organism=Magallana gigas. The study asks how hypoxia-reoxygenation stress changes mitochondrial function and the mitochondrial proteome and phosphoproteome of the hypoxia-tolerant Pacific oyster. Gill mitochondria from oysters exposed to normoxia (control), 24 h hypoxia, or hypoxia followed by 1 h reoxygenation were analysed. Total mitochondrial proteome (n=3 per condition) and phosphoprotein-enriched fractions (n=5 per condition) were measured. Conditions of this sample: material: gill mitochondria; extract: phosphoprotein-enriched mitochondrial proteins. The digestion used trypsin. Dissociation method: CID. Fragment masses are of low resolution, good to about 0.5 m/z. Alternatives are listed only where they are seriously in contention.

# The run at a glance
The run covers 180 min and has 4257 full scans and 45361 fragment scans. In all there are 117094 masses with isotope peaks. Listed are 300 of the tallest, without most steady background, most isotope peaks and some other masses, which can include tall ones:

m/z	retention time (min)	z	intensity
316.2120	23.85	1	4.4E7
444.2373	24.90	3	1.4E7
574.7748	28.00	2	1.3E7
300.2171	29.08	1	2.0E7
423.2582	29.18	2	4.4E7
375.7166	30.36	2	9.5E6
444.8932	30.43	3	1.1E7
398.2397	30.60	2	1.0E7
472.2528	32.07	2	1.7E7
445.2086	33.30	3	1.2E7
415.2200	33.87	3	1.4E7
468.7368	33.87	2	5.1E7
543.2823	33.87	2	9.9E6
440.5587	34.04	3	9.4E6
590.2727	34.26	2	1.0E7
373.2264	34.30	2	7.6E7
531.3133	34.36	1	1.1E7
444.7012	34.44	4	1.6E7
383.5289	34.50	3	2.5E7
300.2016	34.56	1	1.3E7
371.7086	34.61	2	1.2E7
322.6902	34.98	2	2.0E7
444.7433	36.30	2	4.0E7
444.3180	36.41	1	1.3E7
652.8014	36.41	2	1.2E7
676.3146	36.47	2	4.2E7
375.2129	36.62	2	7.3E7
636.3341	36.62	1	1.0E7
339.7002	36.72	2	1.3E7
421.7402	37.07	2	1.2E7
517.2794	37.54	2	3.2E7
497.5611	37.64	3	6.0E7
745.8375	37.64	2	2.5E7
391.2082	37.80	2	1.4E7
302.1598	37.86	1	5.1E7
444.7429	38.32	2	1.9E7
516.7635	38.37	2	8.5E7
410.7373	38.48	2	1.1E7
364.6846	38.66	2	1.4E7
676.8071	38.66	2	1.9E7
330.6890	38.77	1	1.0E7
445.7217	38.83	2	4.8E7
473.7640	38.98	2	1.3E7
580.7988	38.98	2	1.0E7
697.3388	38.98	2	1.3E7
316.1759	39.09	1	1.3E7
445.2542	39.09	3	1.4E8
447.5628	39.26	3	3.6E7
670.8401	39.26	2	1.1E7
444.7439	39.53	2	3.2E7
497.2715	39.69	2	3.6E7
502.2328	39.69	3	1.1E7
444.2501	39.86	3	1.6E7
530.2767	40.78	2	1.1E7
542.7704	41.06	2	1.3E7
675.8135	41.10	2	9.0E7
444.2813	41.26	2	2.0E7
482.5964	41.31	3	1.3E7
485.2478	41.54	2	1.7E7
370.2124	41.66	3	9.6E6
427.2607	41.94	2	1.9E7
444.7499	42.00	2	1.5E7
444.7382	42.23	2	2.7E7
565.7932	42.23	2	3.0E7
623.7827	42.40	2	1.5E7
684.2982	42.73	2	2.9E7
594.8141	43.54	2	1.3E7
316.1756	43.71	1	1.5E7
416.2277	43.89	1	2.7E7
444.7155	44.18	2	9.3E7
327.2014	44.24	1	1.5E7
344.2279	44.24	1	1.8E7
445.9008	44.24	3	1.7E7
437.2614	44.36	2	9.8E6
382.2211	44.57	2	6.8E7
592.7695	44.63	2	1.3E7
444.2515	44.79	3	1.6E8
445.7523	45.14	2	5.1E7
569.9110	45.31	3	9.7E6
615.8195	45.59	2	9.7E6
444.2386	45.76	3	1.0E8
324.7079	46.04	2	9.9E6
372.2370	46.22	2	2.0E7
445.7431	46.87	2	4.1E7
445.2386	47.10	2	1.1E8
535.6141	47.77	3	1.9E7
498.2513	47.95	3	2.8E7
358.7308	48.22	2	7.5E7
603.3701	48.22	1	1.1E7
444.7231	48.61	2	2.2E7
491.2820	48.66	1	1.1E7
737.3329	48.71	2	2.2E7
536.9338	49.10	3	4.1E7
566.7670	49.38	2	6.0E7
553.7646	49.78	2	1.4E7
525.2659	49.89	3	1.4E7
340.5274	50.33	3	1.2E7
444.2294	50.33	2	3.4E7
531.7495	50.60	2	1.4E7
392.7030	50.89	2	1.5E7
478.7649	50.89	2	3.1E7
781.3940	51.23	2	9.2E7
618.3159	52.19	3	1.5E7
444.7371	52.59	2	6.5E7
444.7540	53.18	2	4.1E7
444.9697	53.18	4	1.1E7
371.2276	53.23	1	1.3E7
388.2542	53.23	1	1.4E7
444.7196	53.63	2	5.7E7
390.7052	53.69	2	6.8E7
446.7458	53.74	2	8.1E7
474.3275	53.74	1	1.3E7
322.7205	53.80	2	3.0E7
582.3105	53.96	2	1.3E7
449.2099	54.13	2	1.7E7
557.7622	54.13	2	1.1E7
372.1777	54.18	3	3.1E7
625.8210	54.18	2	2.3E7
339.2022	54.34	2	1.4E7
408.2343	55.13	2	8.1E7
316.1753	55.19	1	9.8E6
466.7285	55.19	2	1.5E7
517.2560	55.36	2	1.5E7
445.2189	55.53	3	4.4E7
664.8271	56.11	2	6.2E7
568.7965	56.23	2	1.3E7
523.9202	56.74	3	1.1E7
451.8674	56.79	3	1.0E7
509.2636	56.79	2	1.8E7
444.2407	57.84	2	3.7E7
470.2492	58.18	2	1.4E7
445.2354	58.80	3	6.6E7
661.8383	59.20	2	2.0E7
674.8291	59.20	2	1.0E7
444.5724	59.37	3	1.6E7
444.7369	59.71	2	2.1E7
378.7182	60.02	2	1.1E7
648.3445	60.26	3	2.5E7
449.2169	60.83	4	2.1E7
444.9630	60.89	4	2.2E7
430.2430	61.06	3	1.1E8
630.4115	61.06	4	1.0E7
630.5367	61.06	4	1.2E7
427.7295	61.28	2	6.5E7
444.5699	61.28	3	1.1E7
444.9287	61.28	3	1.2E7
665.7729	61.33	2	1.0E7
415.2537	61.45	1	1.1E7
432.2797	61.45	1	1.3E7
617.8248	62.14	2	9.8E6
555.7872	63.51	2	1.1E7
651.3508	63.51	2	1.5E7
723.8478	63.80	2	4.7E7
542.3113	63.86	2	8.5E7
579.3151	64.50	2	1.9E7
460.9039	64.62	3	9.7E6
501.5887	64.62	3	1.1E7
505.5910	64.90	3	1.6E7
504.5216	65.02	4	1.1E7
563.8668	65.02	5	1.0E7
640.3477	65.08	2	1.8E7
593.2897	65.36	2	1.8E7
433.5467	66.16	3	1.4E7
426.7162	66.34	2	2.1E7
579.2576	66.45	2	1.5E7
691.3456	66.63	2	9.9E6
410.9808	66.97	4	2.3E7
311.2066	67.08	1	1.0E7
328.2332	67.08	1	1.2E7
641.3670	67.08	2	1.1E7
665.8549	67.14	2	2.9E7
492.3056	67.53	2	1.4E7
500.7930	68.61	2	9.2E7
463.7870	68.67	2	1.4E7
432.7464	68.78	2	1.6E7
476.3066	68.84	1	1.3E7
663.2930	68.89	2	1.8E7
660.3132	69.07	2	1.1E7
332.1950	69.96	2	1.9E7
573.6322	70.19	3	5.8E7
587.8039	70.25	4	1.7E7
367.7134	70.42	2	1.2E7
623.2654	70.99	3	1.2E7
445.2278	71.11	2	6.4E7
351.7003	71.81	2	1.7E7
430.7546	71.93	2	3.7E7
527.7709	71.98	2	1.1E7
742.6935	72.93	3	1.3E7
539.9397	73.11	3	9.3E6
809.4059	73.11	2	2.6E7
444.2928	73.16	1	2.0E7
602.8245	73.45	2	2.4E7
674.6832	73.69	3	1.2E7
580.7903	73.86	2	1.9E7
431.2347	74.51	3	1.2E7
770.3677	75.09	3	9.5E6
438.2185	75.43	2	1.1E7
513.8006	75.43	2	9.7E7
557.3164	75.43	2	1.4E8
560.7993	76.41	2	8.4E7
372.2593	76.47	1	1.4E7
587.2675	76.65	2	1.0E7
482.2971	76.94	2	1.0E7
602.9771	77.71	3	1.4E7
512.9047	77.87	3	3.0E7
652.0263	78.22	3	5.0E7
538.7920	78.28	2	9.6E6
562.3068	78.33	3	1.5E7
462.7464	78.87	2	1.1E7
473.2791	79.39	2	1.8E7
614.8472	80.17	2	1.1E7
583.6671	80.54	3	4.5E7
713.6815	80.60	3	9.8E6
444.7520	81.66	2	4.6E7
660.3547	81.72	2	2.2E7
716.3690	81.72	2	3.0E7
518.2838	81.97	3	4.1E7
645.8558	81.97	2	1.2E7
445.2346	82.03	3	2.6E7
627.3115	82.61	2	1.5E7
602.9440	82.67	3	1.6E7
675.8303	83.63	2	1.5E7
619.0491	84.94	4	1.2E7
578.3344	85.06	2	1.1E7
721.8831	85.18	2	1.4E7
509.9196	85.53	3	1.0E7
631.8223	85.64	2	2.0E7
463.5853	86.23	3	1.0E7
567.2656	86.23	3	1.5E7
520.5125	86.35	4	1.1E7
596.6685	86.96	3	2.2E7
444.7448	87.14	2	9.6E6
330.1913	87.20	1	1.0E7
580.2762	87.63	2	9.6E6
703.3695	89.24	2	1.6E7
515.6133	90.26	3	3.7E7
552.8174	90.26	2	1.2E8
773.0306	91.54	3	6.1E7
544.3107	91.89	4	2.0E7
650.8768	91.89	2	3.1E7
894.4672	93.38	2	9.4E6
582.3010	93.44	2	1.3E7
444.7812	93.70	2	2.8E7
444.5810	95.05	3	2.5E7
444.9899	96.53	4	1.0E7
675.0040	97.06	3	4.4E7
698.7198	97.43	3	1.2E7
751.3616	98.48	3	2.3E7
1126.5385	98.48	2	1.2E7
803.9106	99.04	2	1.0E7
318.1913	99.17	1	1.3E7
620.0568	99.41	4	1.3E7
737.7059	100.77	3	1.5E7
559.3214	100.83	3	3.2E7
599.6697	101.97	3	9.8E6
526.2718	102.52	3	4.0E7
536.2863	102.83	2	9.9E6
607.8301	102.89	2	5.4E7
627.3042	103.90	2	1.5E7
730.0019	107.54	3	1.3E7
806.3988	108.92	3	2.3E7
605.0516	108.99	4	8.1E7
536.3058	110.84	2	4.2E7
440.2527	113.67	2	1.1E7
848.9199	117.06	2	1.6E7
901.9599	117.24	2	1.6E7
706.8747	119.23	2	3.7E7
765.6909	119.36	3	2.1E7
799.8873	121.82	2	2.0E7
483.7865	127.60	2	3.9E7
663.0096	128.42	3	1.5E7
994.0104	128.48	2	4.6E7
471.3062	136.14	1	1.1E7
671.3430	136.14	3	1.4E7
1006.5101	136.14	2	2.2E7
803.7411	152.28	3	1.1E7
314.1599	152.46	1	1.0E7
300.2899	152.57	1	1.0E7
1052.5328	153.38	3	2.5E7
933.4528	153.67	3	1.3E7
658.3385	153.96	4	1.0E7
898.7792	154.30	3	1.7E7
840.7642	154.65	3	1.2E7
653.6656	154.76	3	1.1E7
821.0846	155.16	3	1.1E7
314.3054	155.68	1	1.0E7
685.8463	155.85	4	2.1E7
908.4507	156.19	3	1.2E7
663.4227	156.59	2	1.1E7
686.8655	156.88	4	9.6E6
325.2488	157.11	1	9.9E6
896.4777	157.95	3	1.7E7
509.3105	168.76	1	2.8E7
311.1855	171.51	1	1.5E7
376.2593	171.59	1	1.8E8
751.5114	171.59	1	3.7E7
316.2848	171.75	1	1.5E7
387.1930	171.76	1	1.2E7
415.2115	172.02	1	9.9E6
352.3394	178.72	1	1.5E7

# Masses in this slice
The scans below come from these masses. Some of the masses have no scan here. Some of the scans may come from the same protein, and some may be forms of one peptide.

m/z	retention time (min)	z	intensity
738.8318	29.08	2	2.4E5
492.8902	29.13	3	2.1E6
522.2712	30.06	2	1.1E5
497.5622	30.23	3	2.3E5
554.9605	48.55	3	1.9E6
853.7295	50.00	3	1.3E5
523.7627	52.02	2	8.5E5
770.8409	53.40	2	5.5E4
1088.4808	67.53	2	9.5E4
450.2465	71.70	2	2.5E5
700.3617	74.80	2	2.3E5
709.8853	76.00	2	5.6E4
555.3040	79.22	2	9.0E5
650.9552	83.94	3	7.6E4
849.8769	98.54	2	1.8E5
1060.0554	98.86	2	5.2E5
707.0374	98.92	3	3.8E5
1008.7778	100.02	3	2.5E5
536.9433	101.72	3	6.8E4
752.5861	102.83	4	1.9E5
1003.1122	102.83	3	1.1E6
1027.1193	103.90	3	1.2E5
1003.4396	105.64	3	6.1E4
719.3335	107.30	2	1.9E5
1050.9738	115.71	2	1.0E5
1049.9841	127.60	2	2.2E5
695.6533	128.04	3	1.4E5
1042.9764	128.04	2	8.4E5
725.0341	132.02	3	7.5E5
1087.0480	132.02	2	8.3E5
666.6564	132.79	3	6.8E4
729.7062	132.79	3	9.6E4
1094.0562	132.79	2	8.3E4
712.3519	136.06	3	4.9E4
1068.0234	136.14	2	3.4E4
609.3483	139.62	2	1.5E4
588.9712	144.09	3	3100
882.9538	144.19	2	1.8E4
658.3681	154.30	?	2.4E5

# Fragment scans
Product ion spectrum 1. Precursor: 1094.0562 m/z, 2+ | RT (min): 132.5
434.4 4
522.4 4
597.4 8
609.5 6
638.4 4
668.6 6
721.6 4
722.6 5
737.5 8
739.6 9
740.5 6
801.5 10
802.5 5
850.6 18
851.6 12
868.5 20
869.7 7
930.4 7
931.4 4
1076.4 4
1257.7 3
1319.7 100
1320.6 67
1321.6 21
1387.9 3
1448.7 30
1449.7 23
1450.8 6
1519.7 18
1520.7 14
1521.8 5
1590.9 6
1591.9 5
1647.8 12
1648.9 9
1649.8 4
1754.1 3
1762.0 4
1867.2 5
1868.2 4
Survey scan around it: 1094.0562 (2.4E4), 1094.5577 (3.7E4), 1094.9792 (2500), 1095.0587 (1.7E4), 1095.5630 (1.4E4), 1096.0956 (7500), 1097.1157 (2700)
Identified fragments: {"434.4": "y3 +IC(pam)K", "597.4": "y4 +Y", "801.5": "y6 +GF", "930.4": "y7 +E", "1319.7": "y10 +PEY", "1448.7": "y11 +E", "1519.7": "y12 +A", "1647.8": "y13 +Q", "668.6": "b6", "739.6": "b7 +A", "868.5": "b8 +E", "1257.7": "b11 +PEY", "1590.9": "b14 +EGF", "1754.1": "b15 +Y", "522.4": "b5-18", "721.6": "b7-18", "722.6": "b7-17", "850.6": "b8-18", "802.5": "y6 isotope", "869.7": "b8 isotope", "931.4": "y7 isotope", "1320.6": "y10 isotope", "1449.7": "y11 isotope", "1520.7": "y12 isotope", "1591.9": "b14 isotope", "1648.9": "y13 isotope"}
Call: VLTILQAEPEYEGFYIC(pam)K, probability 75%

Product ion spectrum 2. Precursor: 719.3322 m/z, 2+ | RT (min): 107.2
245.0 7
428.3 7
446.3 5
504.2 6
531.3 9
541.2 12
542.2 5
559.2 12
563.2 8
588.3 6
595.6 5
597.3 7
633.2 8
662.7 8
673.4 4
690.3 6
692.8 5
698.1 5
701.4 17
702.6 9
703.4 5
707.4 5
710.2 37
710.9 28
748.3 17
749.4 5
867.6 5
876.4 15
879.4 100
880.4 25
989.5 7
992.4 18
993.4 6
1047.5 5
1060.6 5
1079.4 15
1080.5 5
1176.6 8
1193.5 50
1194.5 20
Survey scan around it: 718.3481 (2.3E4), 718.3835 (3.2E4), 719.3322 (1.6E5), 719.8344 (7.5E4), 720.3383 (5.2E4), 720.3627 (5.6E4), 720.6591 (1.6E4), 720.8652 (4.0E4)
Identified fragments: {"504.2": "y4", "633.2": "y5 +E", "748.3": "y6 +D", "879.4": "y7 +M", "992.4": "y8 +I", "1079.4": "y9 +S", "1193.5": "y10 +N", "597.3": "y10(2+)", "662.7": "y11(2+) +M", "446.3": "b4", "559.2": "b5 +I", "690.3": "b6 +M", "1047.5": "b9 +DEI", "1176.6": "b10 +E", "588.3": "y10-18(2+)", "428.3": "b4-18", "541.2": "b5-18", "531.3": "a5 or y9-18(2+)", "710.2": "parent-18(2+)", "749.4": "y6 isotope", "880.4": "y7 isotope", "993.4": "y8 isotope", "1080.5": "y9 isotope", "1194.5": "y10 isotope"}
Call: IMNSIMDEIEDK, probability 99%

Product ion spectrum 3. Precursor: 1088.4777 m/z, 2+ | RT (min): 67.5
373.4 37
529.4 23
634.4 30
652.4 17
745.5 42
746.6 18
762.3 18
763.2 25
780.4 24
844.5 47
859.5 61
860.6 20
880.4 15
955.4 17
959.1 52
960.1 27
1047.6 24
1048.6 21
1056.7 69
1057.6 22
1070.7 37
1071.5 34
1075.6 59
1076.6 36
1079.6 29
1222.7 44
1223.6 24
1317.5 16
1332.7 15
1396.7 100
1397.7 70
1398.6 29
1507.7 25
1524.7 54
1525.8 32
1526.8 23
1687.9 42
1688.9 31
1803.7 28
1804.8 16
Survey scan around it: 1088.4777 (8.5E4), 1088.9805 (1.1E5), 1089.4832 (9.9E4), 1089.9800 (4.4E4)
Identified fragments: {"373.4": "y3 +LLK", "529.4": "y5 +GV", "745.5": "y7 +SE", "859.5": "y8 +N", "1075.6": "y10 +SE", "880.4": "y15(2+)", "959.1": "y17(2+) +TG", "1317.5": "b12", "1803.7": "b17", "1079.6": "parent-18(2+)", "746.6": "y7 isotope", "860.6": "y8 isotope", "1076.6": "y10 isotope", "1804.8": "b17 isotope"}
Call: GSDTGTYQC(cam)MSENSEGVLLK, probability 90%

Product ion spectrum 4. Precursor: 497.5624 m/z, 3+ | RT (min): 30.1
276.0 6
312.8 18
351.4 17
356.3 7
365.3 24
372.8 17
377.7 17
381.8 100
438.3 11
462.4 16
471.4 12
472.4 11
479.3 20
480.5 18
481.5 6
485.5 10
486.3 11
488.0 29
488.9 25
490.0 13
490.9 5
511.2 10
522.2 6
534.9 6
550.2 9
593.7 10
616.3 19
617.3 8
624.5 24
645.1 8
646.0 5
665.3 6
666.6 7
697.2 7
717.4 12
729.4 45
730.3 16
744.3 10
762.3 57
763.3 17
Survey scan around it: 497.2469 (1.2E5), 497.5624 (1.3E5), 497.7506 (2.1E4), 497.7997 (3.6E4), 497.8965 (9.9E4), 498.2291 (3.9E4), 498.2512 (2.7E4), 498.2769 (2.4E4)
Identified fragments: {"550.2": "y4", "665.3": "y5 +D", "762.3": "y6 +P", "381.8": "y6(2+)", "438.3": "y7(2+) +L", "624.5": "y10(2+) +PTC(pam)", "616.3": "b5", "729.4": "b6 +L", "365.3": "b6(2+)", "471.4": "b8(2+) +PD", "356.3": "b6-18(2+)", "462.4": "b8-18(2+)", "617.3": "b5 isotope", "730.3": "b6 isotope", "763.3": "y6 isotope"}
Call: DKPTC(pam)LPDSQC(cam)R, probability 35%

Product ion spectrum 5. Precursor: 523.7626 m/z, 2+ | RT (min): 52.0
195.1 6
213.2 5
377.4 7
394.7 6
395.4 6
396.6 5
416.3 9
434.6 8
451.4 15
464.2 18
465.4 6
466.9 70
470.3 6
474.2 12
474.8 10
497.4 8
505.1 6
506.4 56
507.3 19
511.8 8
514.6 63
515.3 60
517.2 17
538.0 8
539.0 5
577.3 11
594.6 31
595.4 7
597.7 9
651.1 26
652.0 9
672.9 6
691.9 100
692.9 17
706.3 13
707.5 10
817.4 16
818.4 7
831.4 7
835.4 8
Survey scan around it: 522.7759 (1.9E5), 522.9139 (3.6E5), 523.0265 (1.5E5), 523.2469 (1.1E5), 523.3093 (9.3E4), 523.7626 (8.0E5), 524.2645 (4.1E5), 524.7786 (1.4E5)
Identified fragments: {"377.4": "y3 +VMK", "464.2": "y4 +S", "577.3": "y5 +L", "706.3": "y6 +E", "835.4": "y7 +E", "466.9": "y8(2+) +P", "470.3": "b4", "817.4": "y7-18", "195.1": "b2-17", "514.6": "parent-18(2+)"}
Call: NPEELSVMK, probability 99%

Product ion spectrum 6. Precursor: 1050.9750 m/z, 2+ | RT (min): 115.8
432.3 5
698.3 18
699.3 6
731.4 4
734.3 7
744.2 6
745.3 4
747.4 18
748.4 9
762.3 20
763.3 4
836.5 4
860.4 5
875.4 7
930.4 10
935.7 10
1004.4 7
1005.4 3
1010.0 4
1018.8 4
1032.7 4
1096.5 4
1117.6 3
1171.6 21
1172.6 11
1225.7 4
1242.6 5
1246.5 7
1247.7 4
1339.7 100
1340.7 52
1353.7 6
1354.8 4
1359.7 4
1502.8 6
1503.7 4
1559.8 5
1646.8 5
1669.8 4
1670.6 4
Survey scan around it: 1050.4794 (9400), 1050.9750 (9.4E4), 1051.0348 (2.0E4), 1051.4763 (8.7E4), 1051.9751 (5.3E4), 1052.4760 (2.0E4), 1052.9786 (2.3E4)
Identified fragments: {"432.3": "y4", "731.4": "y6 +WI", "860.4": "y7 +E", "1171.6": "y10 +PDV", "1242.6": "y11 +A", "1339.7": "y12 +P", "1502.8": "y13 +Y", "1559.8": "y14 +G", "1646.8": "y15 +S", "762.3": "b6", "930.4": "b8 +PA", "1669.8": "b14", "1225.7": "y11-17", "744.2": "b6-18", "734.3": "a6", "763.3": "b6 isotope", "1172.6": "y10 isotope", "1340.7": "y12 isotope", "1503.7": "y13 isotope", "1670.6": "b14 isotope"}
Call: C(cam)M(ox)FSGYPAPDVEWISPTK, probability 99%

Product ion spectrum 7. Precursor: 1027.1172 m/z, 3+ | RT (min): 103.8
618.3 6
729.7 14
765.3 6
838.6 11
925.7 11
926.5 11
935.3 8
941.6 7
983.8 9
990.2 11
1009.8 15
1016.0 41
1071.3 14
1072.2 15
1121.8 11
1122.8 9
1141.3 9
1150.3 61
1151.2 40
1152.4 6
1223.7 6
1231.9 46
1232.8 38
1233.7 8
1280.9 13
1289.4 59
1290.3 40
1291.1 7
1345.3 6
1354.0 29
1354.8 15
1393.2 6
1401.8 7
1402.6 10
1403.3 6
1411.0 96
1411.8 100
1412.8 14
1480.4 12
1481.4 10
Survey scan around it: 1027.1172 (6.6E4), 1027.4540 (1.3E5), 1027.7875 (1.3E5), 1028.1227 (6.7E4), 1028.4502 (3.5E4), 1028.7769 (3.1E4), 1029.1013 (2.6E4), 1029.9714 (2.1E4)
Identified fragments: {"925.7": "y16(2+)", "1071.3": "y18(2+) +YQ", "1121.8": "y19(2+) +T", "1150.3": "y20(2+) +G", "1231.9": "y21(2+) +Y", "1289.4": "y22(2+) +D", "1354.0": "y23(2+) +E", "1411.0": "y24(2+) +N", "983.8": "y25(3+) +Q", "618.3": "b5", "1401.8": "y24-18(2+)", "1280.9": "b22(2+) or y22-17(2+)"}
Call: MQNEDYGTYQC(cam)FATNEYGTSLSKPFK, probability 90%

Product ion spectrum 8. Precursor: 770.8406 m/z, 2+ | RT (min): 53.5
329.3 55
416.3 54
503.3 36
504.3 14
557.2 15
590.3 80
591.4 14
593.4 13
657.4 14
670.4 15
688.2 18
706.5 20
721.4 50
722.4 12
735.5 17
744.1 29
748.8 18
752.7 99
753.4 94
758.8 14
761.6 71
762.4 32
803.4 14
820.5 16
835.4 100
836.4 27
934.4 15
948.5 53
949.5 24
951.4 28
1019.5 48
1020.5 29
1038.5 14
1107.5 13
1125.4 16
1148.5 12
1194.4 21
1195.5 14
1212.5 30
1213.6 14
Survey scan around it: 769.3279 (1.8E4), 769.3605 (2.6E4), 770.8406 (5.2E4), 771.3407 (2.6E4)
Identified fragments: {"329.3": "y3 +PGR", "416.3": "y4 +S", "503.3": "y5 +S", "590.3": "y6 +S", "721.4": "y7 +M", "835.4": "y8 +N", "948.5": "y9 +L", "1019.5": "y10 +A", "1148.5": "y11 +E", "593.4": "b6", "706.5": "b7 +L", "820.5": "b8 +N", "951.4": "b9 +M", "1038.5": "b10 +S", "1125.4": "b11 +S", "1212.5": "b12 +S", "688.2": "b7-18", "803.4": "b8-17", "934.4": "b9-17", "1107.5": "b11-18", "1194.4": "b12-18", "761.6": "parent-18(2+)", "591.4": "y6 isotope", "722.4": "y7 isotope", "836.4": "y8 isotope", "949.5": "y9 isotope", "1213.6": "b12 isotope"}
Call: MSSSEALNMSSSPGR, probability 99%

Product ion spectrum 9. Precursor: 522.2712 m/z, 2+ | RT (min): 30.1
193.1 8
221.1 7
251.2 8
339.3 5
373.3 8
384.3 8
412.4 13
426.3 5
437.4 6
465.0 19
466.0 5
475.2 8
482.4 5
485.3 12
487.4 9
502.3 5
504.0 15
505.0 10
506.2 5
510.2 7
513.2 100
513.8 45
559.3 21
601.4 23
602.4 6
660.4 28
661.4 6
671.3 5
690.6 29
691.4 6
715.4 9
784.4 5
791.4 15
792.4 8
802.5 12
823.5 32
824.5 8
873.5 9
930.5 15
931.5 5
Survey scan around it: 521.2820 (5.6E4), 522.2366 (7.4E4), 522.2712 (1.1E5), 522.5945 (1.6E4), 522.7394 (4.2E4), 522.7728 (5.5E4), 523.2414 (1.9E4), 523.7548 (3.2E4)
Identified fragments: {"601.4": "y5", "715.4": "y6 +N", "802.5": "y7 +S", "873.5": "y8 +A", "437.4": "y8(2+)", "930.5": "y9 +G", "487.4": "y4-17", "426.3": "b5-17", "513.2": "parent-18(2+)", "602.4": "y5 isotope", "931.5": "y9 isotope"}
Call: IGASNPDEIK, probability 99%

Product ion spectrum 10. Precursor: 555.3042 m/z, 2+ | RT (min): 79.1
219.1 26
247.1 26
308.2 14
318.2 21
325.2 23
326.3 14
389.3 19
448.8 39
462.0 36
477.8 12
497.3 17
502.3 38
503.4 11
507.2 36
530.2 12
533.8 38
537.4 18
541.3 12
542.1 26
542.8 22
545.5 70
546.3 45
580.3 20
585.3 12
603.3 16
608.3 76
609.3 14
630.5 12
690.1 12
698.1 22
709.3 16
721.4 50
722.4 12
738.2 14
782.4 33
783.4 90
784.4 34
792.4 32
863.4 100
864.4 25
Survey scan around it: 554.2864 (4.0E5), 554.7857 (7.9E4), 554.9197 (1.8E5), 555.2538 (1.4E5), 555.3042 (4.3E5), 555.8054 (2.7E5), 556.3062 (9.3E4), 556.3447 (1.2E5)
Identified fragments: {"507.2": "y4", "608.3": "y5 +T", "721.4": "y6 +I", "792.4": "y7 +A", "863.4": "y8 +A", "247.1": "b2 +VF", "318.2": "b3 +A", "389.3": "b4 +A", "502.3": "b5 +I", "603.3": "b6 +T", "585.3": "b6-18", "219.1": "a2", "503.4": "b5 isotope", "609.3": "y5 isotope", "722.4": "y6 isotope", "864.4": "y8 isotope"}
Call: VFAAITSLC(cam)K, probability 99%

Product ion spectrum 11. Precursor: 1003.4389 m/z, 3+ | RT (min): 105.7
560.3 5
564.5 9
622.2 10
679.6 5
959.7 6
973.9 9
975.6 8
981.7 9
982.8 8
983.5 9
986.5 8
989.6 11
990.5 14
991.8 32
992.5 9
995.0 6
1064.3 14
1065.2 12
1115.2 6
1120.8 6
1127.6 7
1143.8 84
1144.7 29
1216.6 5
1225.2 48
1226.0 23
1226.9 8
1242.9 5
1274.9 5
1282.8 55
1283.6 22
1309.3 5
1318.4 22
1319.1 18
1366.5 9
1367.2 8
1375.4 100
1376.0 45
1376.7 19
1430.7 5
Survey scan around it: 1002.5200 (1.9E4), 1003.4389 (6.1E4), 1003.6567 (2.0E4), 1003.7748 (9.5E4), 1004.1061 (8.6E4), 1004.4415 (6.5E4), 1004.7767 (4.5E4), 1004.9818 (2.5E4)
Identified fragments: {"1127.6": "y10", "564.5": "y10(2+)", "1242.9": "y11 +D", "622.2": "y11(2+)", "679.6": "y12(2+) +N(deam)", "1064.3": "y18(2+)", "1115.2": "y19(2+) +T", "1143.8": "y20(2+) +G", "1225.2": "y21(2+) +Y", "1282.8": "y22(2+) +D", "1318.4": "y23(2+) +A", "1375.4": "y24(2+) +N", "560.3": "b5"}
Call: MQNADYGTYQC(cam)FATN(deam)DYGTSLSKPFK, probability 70%; or MQNADYGTYQ(deam)C(cam)FATNDYGTSLSKPFK, probability 15%
The site of the modification is ambiguous.

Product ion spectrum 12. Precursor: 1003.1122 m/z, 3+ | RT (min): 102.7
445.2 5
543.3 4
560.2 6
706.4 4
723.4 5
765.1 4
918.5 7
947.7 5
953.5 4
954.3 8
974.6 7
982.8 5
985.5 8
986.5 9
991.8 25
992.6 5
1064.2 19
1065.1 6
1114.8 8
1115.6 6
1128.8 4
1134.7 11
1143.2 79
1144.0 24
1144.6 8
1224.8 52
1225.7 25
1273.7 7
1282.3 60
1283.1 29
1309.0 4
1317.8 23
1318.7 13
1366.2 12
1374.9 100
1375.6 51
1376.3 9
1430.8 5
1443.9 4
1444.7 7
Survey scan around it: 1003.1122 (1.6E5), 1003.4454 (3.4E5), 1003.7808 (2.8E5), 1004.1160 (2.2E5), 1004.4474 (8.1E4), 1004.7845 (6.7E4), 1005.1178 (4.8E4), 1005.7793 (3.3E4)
Identified fragments: {"765.1": "y14(2+)", "918.5": "y16(2+) +C(cam)F", "982.8": "y17(2+) +Q", "1064.2": "y18(2+) +Y", "1114.8": "y19(2+) +T", "1143.2": "y20(2+) +G", "1224.8": "y21(2+) +Y", "1282.3": "y22(2+) +D", "1317.8": "y23(2+) +A", "1374.9": "y24(2+) +N", "445.2": "b4", "560.2": "b5 +D", "723.4": "b6 +Y", "543.3": "b5-17"}
Call: MQNADYGTYQC(cam)FATNDYGTSLSKPFK, probability 90%

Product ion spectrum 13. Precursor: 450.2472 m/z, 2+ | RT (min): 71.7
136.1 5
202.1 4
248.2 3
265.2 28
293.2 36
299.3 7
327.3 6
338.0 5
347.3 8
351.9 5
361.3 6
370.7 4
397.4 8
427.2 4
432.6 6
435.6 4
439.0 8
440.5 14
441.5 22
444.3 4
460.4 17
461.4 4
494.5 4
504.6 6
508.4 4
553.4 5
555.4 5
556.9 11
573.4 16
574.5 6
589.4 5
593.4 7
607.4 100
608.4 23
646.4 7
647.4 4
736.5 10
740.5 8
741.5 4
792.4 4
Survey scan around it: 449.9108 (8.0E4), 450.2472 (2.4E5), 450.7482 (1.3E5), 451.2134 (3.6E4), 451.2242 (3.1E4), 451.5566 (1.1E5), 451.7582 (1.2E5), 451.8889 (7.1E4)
Identified fragments: {"248.2": "y2 +TK", "347.3": "y3 +V", "460.4": "y4 +L", "607.4": "y5 +F", "736.5": "y6 +E", "293.2": "b2 +YE", "553.4": "b4 +FL", "589.4": "y5-18", "265.2": "a2", "441.5": "parent-18(2+)", "461.4": "y4 isotope", "608.4": "y5 isotope"}
Call: YEFLVTK, probability 99%

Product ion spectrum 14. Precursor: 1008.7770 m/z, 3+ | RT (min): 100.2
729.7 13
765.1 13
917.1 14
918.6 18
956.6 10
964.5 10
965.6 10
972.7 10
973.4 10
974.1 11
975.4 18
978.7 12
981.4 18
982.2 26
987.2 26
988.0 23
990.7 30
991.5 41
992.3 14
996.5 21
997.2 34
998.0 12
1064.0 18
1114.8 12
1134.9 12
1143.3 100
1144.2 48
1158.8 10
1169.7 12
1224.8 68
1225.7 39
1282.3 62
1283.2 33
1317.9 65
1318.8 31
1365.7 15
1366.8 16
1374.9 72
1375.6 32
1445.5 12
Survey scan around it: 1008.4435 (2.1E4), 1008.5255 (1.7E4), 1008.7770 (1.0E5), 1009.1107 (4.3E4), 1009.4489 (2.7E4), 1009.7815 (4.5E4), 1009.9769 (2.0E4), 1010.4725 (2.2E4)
Identified fragments: {"964.5": "y9", "729.7": "y13(2+)", "765.1": "y14(2+) +A", "918.6": "y16(2+) +C(cam)F", "1064.0": "y18(2+) +YQ", "1114.8": "y19(2+) +T", "1143.3": "y20(2+) +G", "1224.8": "y21(2+) +Y", "1282.3": "y22(2+) +D", "1317.9": "y23(2+) +A", "1374.9": "y24(2+) +N", "917.1": "y24(3+)", "1365.7": "b24(2+) or y24-18(2+)"}
Call: M(ox)QNADYGTYQC(cam)FATNDYGTSLSKPFK via the M+1 peak, probability 85%

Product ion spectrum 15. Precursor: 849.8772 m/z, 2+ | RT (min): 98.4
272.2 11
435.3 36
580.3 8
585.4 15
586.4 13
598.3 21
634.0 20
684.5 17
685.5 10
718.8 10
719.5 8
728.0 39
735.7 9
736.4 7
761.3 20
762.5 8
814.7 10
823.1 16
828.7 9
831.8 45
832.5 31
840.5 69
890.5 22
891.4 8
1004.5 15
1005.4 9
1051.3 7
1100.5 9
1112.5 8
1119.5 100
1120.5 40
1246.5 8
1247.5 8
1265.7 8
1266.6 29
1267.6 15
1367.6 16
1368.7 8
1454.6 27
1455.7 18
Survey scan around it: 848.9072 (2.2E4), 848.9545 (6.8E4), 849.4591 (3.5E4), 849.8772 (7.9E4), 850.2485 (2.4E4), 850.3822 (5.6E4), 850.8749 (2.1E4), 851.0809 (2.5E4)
Identified fragments: {"272.2": "y2 +PR", "435.3": "y3 +Y", "598.3": "y4 +Y", "761.3": "y5 +Y", "890.5": "y6 +E", "1004.5": "y7 +N", "1119.5": "y8 +N(deam)", "1266.6": "y9 +F", "634.0": "y9(2+)", "1367.6": "y10 +T", "684.5": "y10(2+)", "1454.6": "y11 +S", "728.0": "y11(2+)", "718.8": "y11-18(2+)", "1246.5": "b10-18", "840.5": "parent-18(2+)", "891.4": "y6 isotope", "1005.4": "y7 isotope", "1120.5": "y8 isotope", "1267.6": "y9 isotope", "1368.7": "y10 isotope", "1455.7": "y11 isotope"}
Call: MISTFN(deam)NEYYYPR, probability 65%; or MISTFNN(deam)EYYYPR, probability 35%
The site of the modification is ambiguous.

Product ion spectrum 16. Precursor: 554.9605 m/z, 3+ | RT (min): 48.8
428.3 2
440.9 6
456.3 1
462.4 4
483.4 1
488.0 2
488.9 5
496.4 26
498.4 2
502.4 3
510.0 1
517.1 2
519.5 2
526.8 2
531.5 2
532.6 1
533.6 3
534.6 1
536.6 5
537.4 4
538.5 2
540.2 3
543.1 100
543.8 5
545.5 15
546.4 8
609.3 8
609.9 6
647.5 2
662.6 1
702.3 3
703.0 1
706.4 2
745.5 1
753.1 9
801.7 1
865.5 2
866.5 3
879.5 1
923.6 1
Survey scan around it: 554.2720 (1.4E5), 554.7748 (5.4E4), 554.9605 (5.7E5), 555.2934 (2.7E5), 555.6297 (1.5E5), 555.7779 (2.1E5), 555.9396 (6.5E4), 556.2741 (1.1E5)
Identified fragments: {"702.3": "y12(2+)", "753.1": "y13(2+) +T", "502.4": "y13(3+)", "543.1": "b6", "496.4": "y8(2+) or y4", "609.3": "y5 or y10(2+)"}
Call: ASTSVPEREPISVYK, probability 90%

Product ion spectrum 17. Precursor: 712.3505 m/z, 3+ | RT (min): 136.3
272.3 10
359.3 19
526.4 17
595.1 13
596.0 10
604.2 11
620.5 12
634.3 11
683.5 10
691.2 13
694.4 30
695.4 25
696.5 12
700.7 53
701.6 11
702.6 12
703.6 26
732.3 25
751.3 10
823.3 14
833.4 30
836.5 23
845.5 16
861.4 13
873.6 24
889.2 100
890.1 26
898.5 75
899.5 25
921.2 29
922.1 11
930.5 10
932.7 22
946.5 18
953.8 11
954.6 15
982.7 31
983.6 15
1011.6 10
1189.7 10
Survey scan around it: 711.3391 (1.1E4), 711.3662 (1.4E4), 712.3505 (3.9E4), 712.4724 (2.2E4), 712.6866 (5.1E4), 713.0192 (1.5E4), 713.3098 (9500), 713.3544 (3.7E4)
Identified fragments: {"272.3": "y2 +PR", "359.3": "y3 +S", "604.2": "y5 +NM", "732.3": "y6 +Q", "833.4": "y7 +T", "946.5": "y8 +L", "694.4": "y12(2+)", "751.3": "y13(2+) +N", "1011.6": "y17(2+)", "634.3": "b5", "861.4": "b7 +NL", "1189.7": "b10 +DNV", "702.6": "b12(2+) +LT", "823.3": "b14(2+) +QN", "889.2": "b15(2+) +M", "932.7": "b16(2+) +S"}
Call: LYDEINLDNVLTQNMSPR, probability 99%

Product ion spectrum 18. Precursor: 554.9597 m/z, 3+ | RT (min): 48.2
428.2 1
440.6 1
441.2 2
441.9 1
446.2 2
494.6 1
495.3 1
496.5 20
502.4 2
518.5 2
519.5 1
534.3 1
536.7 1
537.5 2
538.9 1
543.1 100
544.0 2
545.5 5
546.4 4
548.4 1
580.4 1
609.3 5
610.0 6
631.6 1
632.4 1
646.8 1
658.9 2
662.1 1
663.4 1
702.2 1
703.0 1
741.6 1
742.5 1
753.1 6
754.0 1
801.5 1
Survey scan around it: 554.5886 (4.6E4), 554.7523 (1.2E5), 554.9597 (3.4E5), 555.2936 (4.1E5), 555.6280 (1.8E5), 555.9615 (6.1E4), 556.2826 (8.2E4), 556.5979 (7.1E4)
Identified fragments: {"753.1": "y13(2+)", "543.1": "b6", "544.0": "b6 isotope"}
Call: ASTSVPEREPISVYK, probability 95%

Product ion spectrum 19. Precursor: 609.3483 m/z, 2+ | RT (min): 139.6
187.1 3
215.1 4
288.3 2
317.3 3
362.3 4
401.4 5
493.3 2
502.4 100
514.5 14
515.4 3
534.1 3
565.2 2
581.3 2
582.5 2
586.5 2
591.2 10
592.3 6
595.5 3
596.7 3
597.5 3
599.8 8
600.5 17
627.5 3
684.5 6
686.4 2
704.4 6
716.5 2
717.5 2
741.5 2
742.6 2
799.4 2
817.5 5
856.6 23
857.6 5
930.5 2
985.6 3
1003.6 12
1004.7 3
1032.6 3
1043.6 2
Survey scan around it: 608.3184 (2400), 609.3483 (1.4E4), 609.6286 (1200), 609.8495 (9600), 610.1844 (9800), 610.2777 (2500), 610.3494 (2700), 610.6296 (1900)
Identified fragments: {"288.3": "y2 +LR", "401.4": "y3 +L", "514.5": "y4 +I", "627.5": "y5 +I", "684.5": "y6 +G", "741.5": "y7 +G", "856.6": "y8 +N(deam)", "1003.6": "y9 +F", "502.4": "y9(2+)", "215.1": "b2 +DV", "362.3": "b3 +F", "591.2": "b6 +N(deam)GG", "704.4": "b7 +I", "817.5": "b8 +I", "930.5": "b9 +L", "1043.6": "b10 +L", "985.6": "y9-18", "686.4": "b7-18", "799.4": "b8-18", "187.1": "a2", "600.5": "parent-18(2+)", "515.4": "y4 isotope", "857.6": "y8 isotope", "1004.7": "y9 isotope"}
Call: DVFN(deam)GGIILLR, probability 98%

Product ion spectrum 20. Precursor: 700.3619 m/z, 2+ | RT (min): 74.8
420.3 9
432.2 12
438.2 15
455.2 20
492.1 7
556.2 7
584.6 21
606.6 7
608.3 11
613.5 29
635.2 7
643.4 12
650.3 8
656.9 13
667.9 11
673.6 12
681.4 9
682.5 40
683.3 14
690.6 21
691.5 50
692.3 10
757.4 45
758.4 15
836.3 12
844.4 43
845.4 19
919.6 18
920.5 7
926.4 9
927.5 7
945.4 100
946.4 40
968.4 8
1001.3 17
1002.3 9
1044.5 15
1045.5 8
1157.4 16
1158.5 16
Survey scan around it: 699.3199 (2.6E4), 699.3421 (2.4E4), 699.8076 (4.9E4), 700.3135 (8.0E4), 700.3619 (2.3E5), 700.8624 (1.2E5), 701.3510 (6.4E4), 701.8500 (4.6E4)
Identified fragments: {"432.2": "y4", "757.4": "y7 +PID", "844.4": "y8 +S", "945.4": "y9 +T", "1044.5": "y10 +V", "608.3": "y12(2+) +GN", "656.9": "y13(2+) +P", "455.2": "b5", "556.2": "b6 +T", "968.4": "b10", "438.2": "b5-17", "836.3": "b9-17", "643.4": "b7 or y6-17", "691.5": "parent-18(2+)", "758.4": "y7 isotope", "845.4": "y8 isotope", "946.4": "y9 isotope", "1045.5": "y10 isotope"}
Call: SPGNVTSPIDLSGR, probability 99%

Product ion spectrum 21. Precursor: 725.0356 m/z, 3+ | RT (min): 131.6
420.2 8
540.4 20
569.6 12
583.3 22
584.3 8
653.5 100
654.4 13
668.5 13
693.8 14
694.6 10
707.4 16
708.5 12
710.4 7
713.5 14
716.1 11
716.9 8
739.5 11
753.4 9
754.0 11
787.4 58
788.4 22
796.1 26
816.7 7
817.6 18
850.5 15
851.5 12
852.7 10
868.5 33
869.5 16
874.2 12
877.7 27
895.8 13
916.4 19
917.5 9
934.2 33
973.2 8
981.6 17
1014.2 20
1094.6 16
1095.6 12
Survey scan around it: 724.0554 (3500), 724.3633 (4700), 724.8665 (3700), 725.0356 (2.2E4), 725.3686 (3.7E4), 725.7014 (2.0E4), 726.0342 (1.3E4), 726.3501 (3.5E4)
Identified fragments: {"420.2": "y3 +IC(cam)K", "583.3": "y4 +Y", "787.4": "y6 +GF", "916.4": "y7 +E", "653.5": "y10(2+) +PEY", "753.4": "y12(2+) +AE", "817.6": "y13(2+) +Q", "874.2": "y14(2+) +L", "540.4": "b5", "668.5": "b6 +Q", "739.5": "b7 +A", "868.5": "b8 +E", "1094.6": "b10 +PE", "693.8": "b12(2+) +YE", "796.1": "b14(2+) +GF", "877.7": "b15(2+) +Y", "934.2": "b16(2+) +I", "1014.2": "b17(2+) +C(cam)", "850.5": "b8-18", "584.3": "y4 isotope", "788.4": "y6 isotope", "869.5": "b8 isotope", "917.5": "y7 isotope", "1095.6": "b10 isotope"}
Call: VLTILQAEPEYEGFYIC(cam)K, probability 99%

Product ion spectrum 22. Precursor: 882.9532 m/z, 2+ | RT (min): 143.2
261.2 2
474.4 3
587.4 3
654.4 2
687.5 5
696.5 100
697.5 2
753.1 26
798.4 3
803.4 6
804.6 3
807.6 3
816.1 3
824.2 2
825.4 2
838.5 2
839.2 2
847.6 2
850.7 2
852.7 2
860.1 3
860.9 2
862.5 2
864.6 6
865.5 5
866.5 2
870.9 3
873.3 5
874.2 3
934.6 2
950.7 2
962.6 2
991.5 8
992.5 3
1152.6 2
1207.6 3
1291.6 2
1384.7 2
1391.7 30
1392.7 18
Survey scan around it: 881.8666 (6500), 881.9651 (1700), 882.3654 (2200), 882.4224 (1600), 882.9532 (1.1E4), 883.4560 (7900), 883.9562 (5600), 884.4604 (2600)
Identified fragments: {"474.4": "y3 +WLR", "587.4": "y4 +L", "803.4": "y6 +SE", "991.5": "y8 +GM", "1207.6": "y10 +SE", "1391.7": "y12 +PS", "696.5": "y12(2+)", "753.1": "y13(2+) +I", "261.2": "b2 +LF", "962.6": "b9", "1291.6": "b12 +SEL", "687.5": "y12-18(2+)", "804.6": "y6 isotope", "992.5": "y8 isotope", "1392.7": "y12 isotope"}
Call: LFIPSSEGMSELWLR, probability 99%

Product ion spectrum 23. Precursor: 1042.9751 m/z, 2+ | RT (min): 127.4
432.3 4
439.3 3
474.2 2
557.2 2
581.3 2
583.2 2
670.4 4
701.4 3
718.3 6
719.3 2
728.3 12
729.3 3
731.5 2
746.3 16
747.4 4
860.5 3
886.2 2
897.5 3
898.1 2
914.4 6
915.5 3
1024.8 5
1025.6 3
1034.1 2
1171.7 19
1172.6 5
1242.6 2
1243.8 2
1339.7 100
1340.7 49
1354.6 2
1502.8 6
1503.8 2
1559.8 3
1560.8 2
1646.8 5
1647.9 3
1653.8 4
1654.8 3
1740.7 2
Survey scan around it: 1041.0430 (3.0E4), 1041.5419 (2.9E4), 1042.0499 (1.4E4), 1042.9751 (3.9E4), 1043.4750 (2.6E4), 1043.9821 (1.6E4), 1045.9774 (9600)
Relative to scan 6, the neutral mass is about 16.00 Da lighter. Recurring here: that scan's y6, y7, y10, y11, y12, y13, y14 and y15. Moved by the same mass: that scan's b6 to 746.3, b8 to 914.4, b14 to 1653.8.
Identified fragments: {"432.3": "y4", "731.5": "y6 +WI", "860.5": "y7 +E", "1171.7": "y10 +PDV", "1242.6": "y11 +A", "1339.7": "y12 +P", "670.4": "y12(2+)", "1502.8": "y13 +Y", "1559.8": "y14 +G", "1646.8": "y15 +S", "439.3": "b3 +C(cam)MF", "583.2": "b5 +SG", "746.3": "b6 +Y", "914.4": "b8 +PA", "1354.6": "b12", "1653.8": "b14 +WI", "1740.7": "b15 +S", "728.3": "b6-18", "718.3": "a6", "1034.1": "parent-18(2+)", "747.4": "b6 isotope", "915.5": "b8 isotope", "1172.6": "y10 isotope", "1243.8": "y11 isotope", "1340.7": "y12 isotope", "1503.8": "y13 isotope", "1560.8": "y14 isotope", "1647.9": "y15 isotope", "1654.8": "b14 isotope"}
Call: C(cam)MFSGYPAPDVEWISPTK, probability 99%

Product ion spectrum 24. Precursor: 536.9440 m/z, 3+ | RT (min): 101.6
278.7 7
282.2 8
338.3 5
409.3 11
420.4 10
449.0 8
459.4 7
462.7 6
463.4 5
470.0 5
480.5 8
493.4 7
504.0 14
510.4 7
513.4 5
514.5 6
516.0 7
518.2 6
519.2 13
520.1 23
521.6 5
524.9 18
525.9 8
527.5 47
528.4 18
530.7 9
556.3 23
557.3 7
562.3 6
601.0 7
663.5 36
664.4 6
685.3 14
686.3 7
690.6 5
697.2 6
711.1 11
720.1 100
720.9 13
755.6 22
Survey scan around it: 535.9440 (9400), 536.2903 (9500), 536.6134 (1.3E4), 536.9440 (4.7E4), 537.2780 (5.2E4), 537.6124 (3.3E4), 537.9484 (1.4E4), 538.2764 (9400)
Identified fragments: {"338.3": "y2 +YR", "409.3": "y3 +A", "556.3": "y4 +F", "685.3": "y5 +E", "663.5": "y10(2+)", "720.1": "y11(2+) +L", "755.6": "y12(2+) +A", "504.0": "y12(3+)", "527.5": "b9(2+)", "601.0": "b10(2+) +F", "711.1": "y11-18(2+)", "557.3": "y4 isotope", "686.3": "y5 isotope"}
Call: VALFHQDLEFAYR, probability 99%

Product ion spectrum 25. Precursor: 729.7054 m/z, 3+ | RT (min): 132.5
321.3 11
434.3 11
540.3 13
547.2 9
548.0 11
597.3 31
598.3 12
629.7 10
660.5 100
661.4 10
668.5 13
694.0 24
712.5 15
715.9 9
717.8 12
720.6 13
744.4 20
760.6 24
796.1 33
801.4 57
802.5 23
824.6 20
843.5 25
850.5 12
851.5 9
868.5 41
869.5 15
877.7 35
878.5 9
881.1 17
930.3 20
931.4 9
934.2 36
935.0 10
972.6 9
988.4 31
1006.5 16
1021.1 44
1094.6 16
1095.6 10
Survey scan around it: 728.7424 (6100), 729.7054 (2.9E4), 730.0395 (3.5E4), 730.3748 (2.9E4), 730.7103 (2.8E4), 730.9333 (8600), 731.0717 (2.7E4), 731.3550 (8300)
Against scan 21, the neutral mass is about 14.01 Da heavier. Shared peaks include that scan's b5, b6, b8, b10, b12(2+), b14(2+), b15(2+) and b16(2+). Moved by the same mass, divided by the ion's charge: that scan's b17(2+) to 1021.1, y3 to 434.3, y4 to 597.3, y6 to 801.4, y7 to 930.3.
Identified fragments: {"434.3": "y3 +IC(pam)K", "597.3": "y4 +Y", "744.4": "y5 +F", "801.4": "y6 +G", "930.3": "y7 +E", "660.5": "y10(2+) +PEY", "760.6": "y12(2+) +AE", "824.6": "y13(2+) +Q", "881.1": "y14(2+) +L", "988.4": "y16(2+) +TI", "540.3": "b5", "668.5": "b6 +Q", "868.5": "b8 +AE", "1094.6": "b10 +PE", "548.0": "b10(2+)", "629.7": "b11(2+) +Y", "694.0": "b12(2+) +E", "796.1": "b14(2+) +GF", "877.7": "b15(2+) +Y", "934.2": "b16(2+) +I", "1021.1": "b17(2+) +C(pam)", "715.9": "y11-18(2+)", "850.5": "b8-18", "598.3": "y4 isotope", "802.5": "y6 isotope", "869.5": "b8 isotope", "931.4": "y7 isotope", "1095.6": "b10 isotope"}
Call: VLTILQAEPEYEGFYIC(pam)K, probability 75%

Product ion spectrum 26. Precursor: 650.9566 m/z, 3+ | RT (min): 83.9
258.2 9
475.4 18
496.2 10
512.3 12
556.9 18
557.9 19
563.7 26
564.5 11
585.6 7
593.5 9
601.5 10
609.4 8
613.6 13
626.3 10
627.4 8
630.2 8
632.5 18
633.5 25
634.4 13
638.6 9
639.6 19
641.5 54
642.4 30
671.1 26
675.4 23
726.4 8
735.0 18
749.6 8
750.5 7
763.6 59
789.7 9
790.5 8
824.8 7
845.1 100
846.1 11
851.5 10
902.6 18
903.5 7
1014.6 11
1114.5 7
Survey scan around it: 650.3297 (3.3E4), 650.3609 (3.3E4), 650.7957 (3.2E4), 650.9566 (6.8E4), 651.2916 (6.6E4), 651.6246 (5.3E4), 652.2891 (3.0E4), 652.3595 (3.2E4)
Identified fragments: {"475.4": "y8(2+)", "556.9": "y9(2+) +Y", "613.6": "y10(2+) +L", "671.1": "y11(2+) +D", "735.0": "y12(2+) +Q", "763.6": "y13(2+) +G", "845.1": "y14(2+) +Y", "563.7": "y14(3+)", "902.6": "y15(2+) +D"}
Call: FDYGQDLYPSSDKEMR, probability 99%

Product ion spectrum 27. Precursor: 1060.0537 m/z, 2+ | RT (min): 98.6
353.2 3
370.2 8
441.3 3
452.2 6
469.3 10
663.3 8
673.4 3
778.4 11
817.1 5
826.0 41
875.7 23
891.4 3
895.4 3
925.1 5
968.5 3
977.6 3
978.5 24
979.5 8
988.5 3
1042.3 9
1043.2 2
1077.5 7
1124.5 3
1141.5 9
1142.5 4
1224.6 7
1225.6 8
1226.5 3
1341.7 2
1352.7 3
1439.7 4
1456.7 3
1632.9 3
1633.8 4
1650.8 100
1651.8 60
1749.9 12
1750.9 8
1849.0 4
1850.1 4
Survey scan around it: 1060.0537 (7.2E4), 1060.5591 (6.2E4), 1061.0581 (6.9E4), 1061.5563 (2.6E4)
Identified fragments: {"778.4": "y8", "891.4": "y9 +I", "978.5": "y10 +S", "1077.5": "y11 +V", "1224.6": "y12 +F", "1352.7": "y13 +Q", "1650.8": "y16 +PNS", "826.0": "y16(2+)", "1749.9": "y17 +V", "875.7": "y17(2+)", "1849.0": "y18 +V", "925.1": "y18(2+)", "370.2": "b4", "469.3": "b5 +V", "895.4": "b9", "1042.3": "b10 +F", "1141.5": "b11 +V", "1341.7": "b13 +SI", "1456.7": "b14 +D", "1632.9": "y16-18", "1633.8": "y16-17", "353.2": "b4-17", "452.2": "b5-17", "1124.5": "b11-17", "441.3": "a5", "663.3": "y7 or b7-17", "979.5": "y10 isotope", "1043.2": "b10 isotope", "1142.5": "b11 isotope", "1651.8": "y16 isotope", "1750.9": "y17 isotope", "1850.1": "y18 isotope"}
Call: NGVVVPNSQFVSIDGSTGTLK, probability 99%

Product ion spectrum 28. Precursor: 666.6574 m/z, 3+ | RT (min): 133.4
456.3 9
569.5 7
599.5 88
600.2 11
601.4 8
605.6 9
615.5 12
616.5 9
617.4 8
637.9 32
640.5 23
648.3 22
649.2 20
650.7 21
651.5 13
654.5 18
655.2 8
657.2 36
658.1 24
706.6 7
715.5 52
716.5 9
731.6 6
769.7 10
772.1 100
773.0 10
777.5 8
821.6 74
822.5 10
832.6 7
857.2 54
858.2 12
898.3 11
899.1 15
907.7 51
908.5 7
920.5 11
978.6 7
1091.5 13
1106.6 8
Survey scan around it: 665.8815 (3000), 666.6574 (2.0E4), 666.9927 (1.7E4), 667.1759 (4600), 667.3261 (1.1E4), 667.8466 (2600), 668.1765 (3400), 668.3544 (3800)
Identified fragments: {"615.5": "y10(2+)", "650.7": "y11(2+) +A", "715.5": "y12(2+) +E", "772.1": "y13(2+) +L", "821.6": "y14(2+) +V", "857.2": "y15(2+) +A", "907.7": "y16(2+) +T", "605.6": "y16(3+)", "637.9": "y17(3+) +P", "456.3": "b5", "569.5": "b6 +L", "832.6": "b16(2+)", "898.3": "y16-18(2+)"}
Call: SPTAVLEALEETVGHEC(cam)R, probability 99%

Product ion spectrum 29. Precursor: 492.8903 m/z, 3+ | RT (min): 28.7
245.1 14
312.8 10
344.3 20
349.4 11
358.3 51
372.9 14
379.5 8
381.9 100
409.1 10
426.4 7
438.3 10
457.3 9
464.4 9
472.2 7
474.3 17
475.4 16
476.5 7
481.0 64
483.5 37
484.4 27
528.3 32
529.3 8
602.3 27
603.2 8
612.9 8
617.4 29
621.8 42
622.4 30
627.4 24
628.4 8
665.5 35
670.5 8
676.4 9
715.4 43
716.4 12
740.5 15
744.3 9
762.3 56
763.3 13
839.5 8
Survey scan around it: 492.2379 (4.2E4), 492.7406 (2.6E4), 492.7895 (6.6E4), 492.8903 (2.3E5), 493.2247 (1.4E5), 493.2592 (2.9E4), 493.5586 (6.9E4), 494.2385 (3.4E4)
Identified fragments: {"665.5": "y5", "762.3": "y6 +P", "381.9": "y6(2+)", "438.3": "y7(2+) +L", "617.4": "y10(2+) +PTC(cam)", "602.3": "b5", "715.4": "b6 +L", "358.3": "b6(2+)", "464.4": "b8(2+) +PD", "372.9": "y6-18(2+)", "349.4": "b6-18(2+)", "603.2": "b5 isotope", "716.4": "b6 isotope", "763.3": "y6 isotope"}
Call: DKPTC(cam)LPDSQC(cam)R, probability 90%

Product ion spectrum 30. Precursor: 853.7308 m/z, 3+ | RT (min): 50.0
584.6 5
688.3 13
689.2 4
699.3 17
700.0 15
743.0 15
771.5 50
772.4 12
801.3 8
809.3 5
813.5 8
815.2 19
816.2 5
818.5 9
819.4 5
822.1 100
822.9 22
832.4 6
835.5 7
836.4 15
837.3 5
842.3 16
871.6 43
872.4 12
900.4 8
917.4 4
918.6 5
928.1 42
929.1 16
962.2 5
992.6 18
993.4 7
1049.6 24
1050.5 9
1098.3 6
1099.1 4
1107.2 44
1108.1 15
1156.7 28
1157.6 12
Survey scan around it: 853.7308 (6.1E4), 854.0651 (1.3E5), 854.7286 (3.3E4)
Identified fragments: no ion series assigned
Call: unknown

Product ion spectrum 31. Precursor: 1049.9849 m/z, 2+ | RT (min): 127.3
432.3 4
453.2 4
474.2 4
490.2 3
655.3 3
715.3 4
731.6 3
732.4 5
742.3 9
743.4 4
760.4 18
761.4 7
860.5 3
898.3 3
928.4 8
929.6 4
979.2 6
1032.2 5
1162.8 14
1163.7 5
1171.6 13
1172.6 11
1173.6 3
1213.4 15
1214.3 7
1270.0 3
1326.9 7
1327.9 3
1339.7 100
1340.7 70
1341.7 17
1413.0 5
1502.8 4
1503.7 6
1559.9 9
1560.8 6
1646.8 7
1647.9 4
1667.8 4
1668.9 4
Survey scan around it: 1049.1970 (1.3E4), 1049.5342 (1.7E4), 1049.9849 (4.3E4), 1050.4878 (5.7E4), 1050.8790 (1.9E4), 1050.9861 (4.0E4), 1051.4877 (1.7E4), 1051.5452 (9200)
Identified fragments: {"432.3": "y4", "731.6": "y6 +WI", "860.5": "y7 +E", "1171.6": "y10 +PDV", "1339.7": "y12 +PA", "1502.8": "y13 +Y", "1559.9": "y14 +G", "1646.8": "y15 +S", "453.2": "b3 +C(pam)MF", "760.4": "b6 +SGY", "928.4": "b8 +PA", "1667.8": "b14", "742.3": "b6-18", "732.4": "a6", "743.4": "b6-18 isotope", "761.4": "b6 isotope", "929.6": "b8 isotope", "1172.6": "y10 isotope", "1340.7": "y12 isotope", "1560.8": "y14 isotope", "1647.9": "y15 isotope", "1668.9": "b14 isotope"}
Call: C(pam)MFSGYPAPDVEWISPTK, probability 40%

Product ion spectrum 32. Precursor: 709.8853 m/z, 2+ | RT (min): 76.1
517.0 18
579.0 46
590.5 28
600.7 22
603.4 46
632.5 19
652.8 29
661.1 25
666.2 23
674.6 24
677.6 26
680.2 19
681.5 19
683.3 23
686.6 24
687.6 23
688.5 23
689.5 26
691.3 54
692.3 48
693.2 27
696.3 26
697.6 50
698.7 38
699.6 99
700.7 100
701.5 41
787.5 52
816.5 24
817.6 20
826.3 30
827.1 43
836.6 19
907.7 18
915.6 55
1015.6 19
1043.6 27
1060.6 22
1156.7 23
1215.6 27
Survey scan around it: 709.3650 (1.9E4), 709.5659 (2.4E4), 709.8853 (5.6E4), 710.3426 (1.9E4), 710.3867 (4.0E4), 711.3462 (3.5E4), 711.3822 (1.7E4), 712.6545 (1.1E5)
Identified fragments: {"603.4": "y6", "787.5": "y8 +AL", "915.6": "y9 +Q", "1043.6": "y10 +Q", "1156.7": "y11 +L", "579.0": "y11(2+)", "632.5": "b5", "816.5": "b7 +AL", "1215.6": "b11", "700.7": "parent-18(2+)"}
Call: VYLQQALNEGVGK, probability 99%

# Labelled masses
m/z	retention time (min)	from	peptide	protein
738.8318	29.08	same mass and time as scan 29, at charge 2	DKPTC(cam)LPDSQC(cam)R	Neural cell adhesion molecule L1 (K1PQF1)
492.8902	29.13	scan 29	DKPTC(cam)LPDSQC(cam)R	Neural cell adhesion molecule L1 (K1PQF1)
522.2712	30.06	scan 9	IGASNPDEIK	Serine/threonine-protein kinase tricornered (A0A8W8NGH3)
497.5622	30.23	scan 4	DKPTC(pam)LPDSQC(cam)R (only a guess)	Neural cell adhesion molecule L1 (K1PQF1), if the peptide is right
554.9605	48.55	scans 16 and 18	ASTSVPEREPISVYK	Neural cell adhesion molecule L1 (K1PQF1)
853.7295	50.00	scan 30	no label	-
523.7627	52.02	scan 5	NPEELSVMK	Fermitin family-like protein 2 (K1QAR9)
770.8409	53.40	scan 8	MSSSEALNMSSSPGR	SH2B adapter protein 1 (A0A8W8KGT1)
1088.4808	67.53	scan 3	GSDTGTYQC(cam)MSENSEGVLLK	a variant or close relative of Neural cell adhesion molecule L1 (K1PQF1)
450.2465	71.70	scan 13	YEFLVTK	Uncharacterized protein (A0A8W8IGH8)
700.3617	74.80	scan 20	SPGNVTSPIDLSGR	SH2B adapter protein 1 (A0A8W8KGT1)
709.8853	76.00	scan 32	VYLQQALNEGVGK	Hypoxia-inducible factor 1-alpha inhibitor (K1R4G3)
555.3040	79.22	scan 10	VFAAITSLC(cam)K	Fermitin family-like protein 2 (K1QAR9)
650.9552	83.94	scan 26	FDYGQDLYPSSDKEMR	NADH dehydrogenase [ubiquinone] 1 beta subcomplex subunit 8, mitochondrial (A0A8W8MIZ3)
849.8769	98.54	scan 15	MISTFN(deam)NEYYYPR (site uncertain)	Neural cell adhesion molecule L1 (K1PQF1)
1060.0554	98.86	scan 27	NGVVVPNSQFVSIDGSTGTLK	Neural cell adhesion molecule L1 (K1PQF1)
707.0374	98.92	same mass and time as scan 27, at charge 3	NGVVVPNSQFVSIDGSTGTLK	Neural cell adhesion molecule L1 (K1PQF1)
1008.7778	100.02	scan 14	M(ox)QNADYGTYQC(cam)FATNDYGTSLSKPFK via the M+1 peak	Neural cell adhesion molecule L1 (K1PQF1)
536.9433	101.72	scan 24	VALFHQDLEFAYR	Uncharacterized protein (A0A8W8IGH8)
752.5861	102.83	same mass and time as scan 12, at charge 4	MQNADYGTYQC(cam)FATNDYGTSLSKPFK	Neural cell adhesion molecule L1 (K1PQF1)
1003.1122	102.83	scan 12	MQNADYGTYQC(cam)FATNDYGTSLSKPFK	Neural cell adhesion molecule L1 (K1PQF1)
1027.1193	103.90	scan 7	MQNEDYGTYQC(cam)FATNEYGTSLSKPFK	a variant or close relative of Neural cell adhesion molecule L1 (K1PQF1)
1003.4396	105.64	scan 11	MQNADYGTYQC(cam)FATN(deam)DYGTSLSKPFK (uncertain)	Neural cell adhesion molecule L1 (K1PQF1), if the peptide is right
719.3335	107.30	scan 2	IMNSIMDEIEDK	Uncharacterized protein (A0A8W8IGH8)
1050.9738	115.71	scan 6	C(cam)M(ox)FSGYPAPDVEWISPTK	Neural cell adhesion molecule L1 (K1PQF1)
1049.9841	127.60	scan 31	C(pam)MFSGYPAPDVEWISPTK (only a guess)	Neural cell adhesion molecule L1 (K1PQF1), if the peptide is right
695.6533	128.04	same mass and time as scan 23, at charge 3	C(cam)MFSGYPAPDVEWISPTK	Neural cell adhesion molecule L1 (K1PQF1)
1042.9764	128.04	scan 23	C(cam)MFSGYPAPDVEWISPTK	Neural cell adhesion molecule L1 (K1PQF1)
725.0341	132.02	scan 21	VLTILQAEPEYEGFYIC(cam)K	Neural cell adhesion molecule L1 (K1PQF1)
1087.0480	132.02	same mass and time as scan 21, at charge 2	VLTILQAEPEYEGFYIC(cam)K	Neural cell adhesion molecule L1 (K1PQF1)
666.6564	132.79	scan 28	SPTAVLEALEETVGHEC(cam)R	Uncharacterized protein (A0A8W8IGH8)
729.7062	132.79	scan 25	VLTILQAEPEYEGFYIC(pam)K (uncertain)	Neural cell adhesion molecule L1 (K1PQF1), if the peptide is right
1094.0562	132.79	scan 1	VLTILQAEPEYEGFYIC(pam)K (uncertain)	Neural cell adhesion molecule L1 (K1PQF1), if the peptide is right
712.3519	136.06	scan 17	LYDEINLDNVLTQNMSPR	Tetratricopeptide repeat protein 7 N-terminal domain-containing protein (A0A8W8HPN6)
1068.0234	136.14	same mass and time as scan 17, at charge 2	LYDEINLDNVLTQNMSPR	Tetratricopeptide repeat protein 7 N-terminal domain-containing protein (A0A8W8HPN6)
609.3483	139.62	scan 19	DVFN(deam)GGIILLR	26S proteasome regulatory subunit RPN2 C-terminal domain-containing protein (A0A8W8IJG1)
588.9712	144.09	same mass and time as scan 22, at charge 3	LFIPSSEGMSELWLR	Fermitin family-like protein 2 (K1QAR9)
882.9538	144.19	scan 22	LFIPSSEGMSELWLR	Fermitin family-like protein 2 (K1QAR9)
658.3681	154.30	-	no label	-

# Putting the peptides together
- Scans 2, 13, 24 and 28: 4 peptides of Uncharacterized protein (A0A8W8IGH8, Magallana gigas). These scans cover residues 52-69, 211-217, 373-384 and 403-415 of its 660 residues.
- Scans 3, 6, 7, 12, 14, 15, 16, 18, 21, 23, 27 and 29: 9 peptides of Neural cell adhesion molecule L1 (CGI_10015921, K1PQF1, Magallana gigas) or of its close relatives. Scans 1, 4, 11, 25 and 31 may belong here too.
- Scans 5, 10 and 22: 3 peptides of Fermitin family-like protein 2 (CGI_10011808, K1QAR9, Magallana gigas). These scans cover residues 116-125, 131-139 and 464-478 of its 619 residues.
- Scans 8 and 20: 2 peptides of SH2B adapter protein 1 (A0A8W8KGT1, Magallana gigas). These scans cover residues 403-417 and 570-583 of its 624 residues.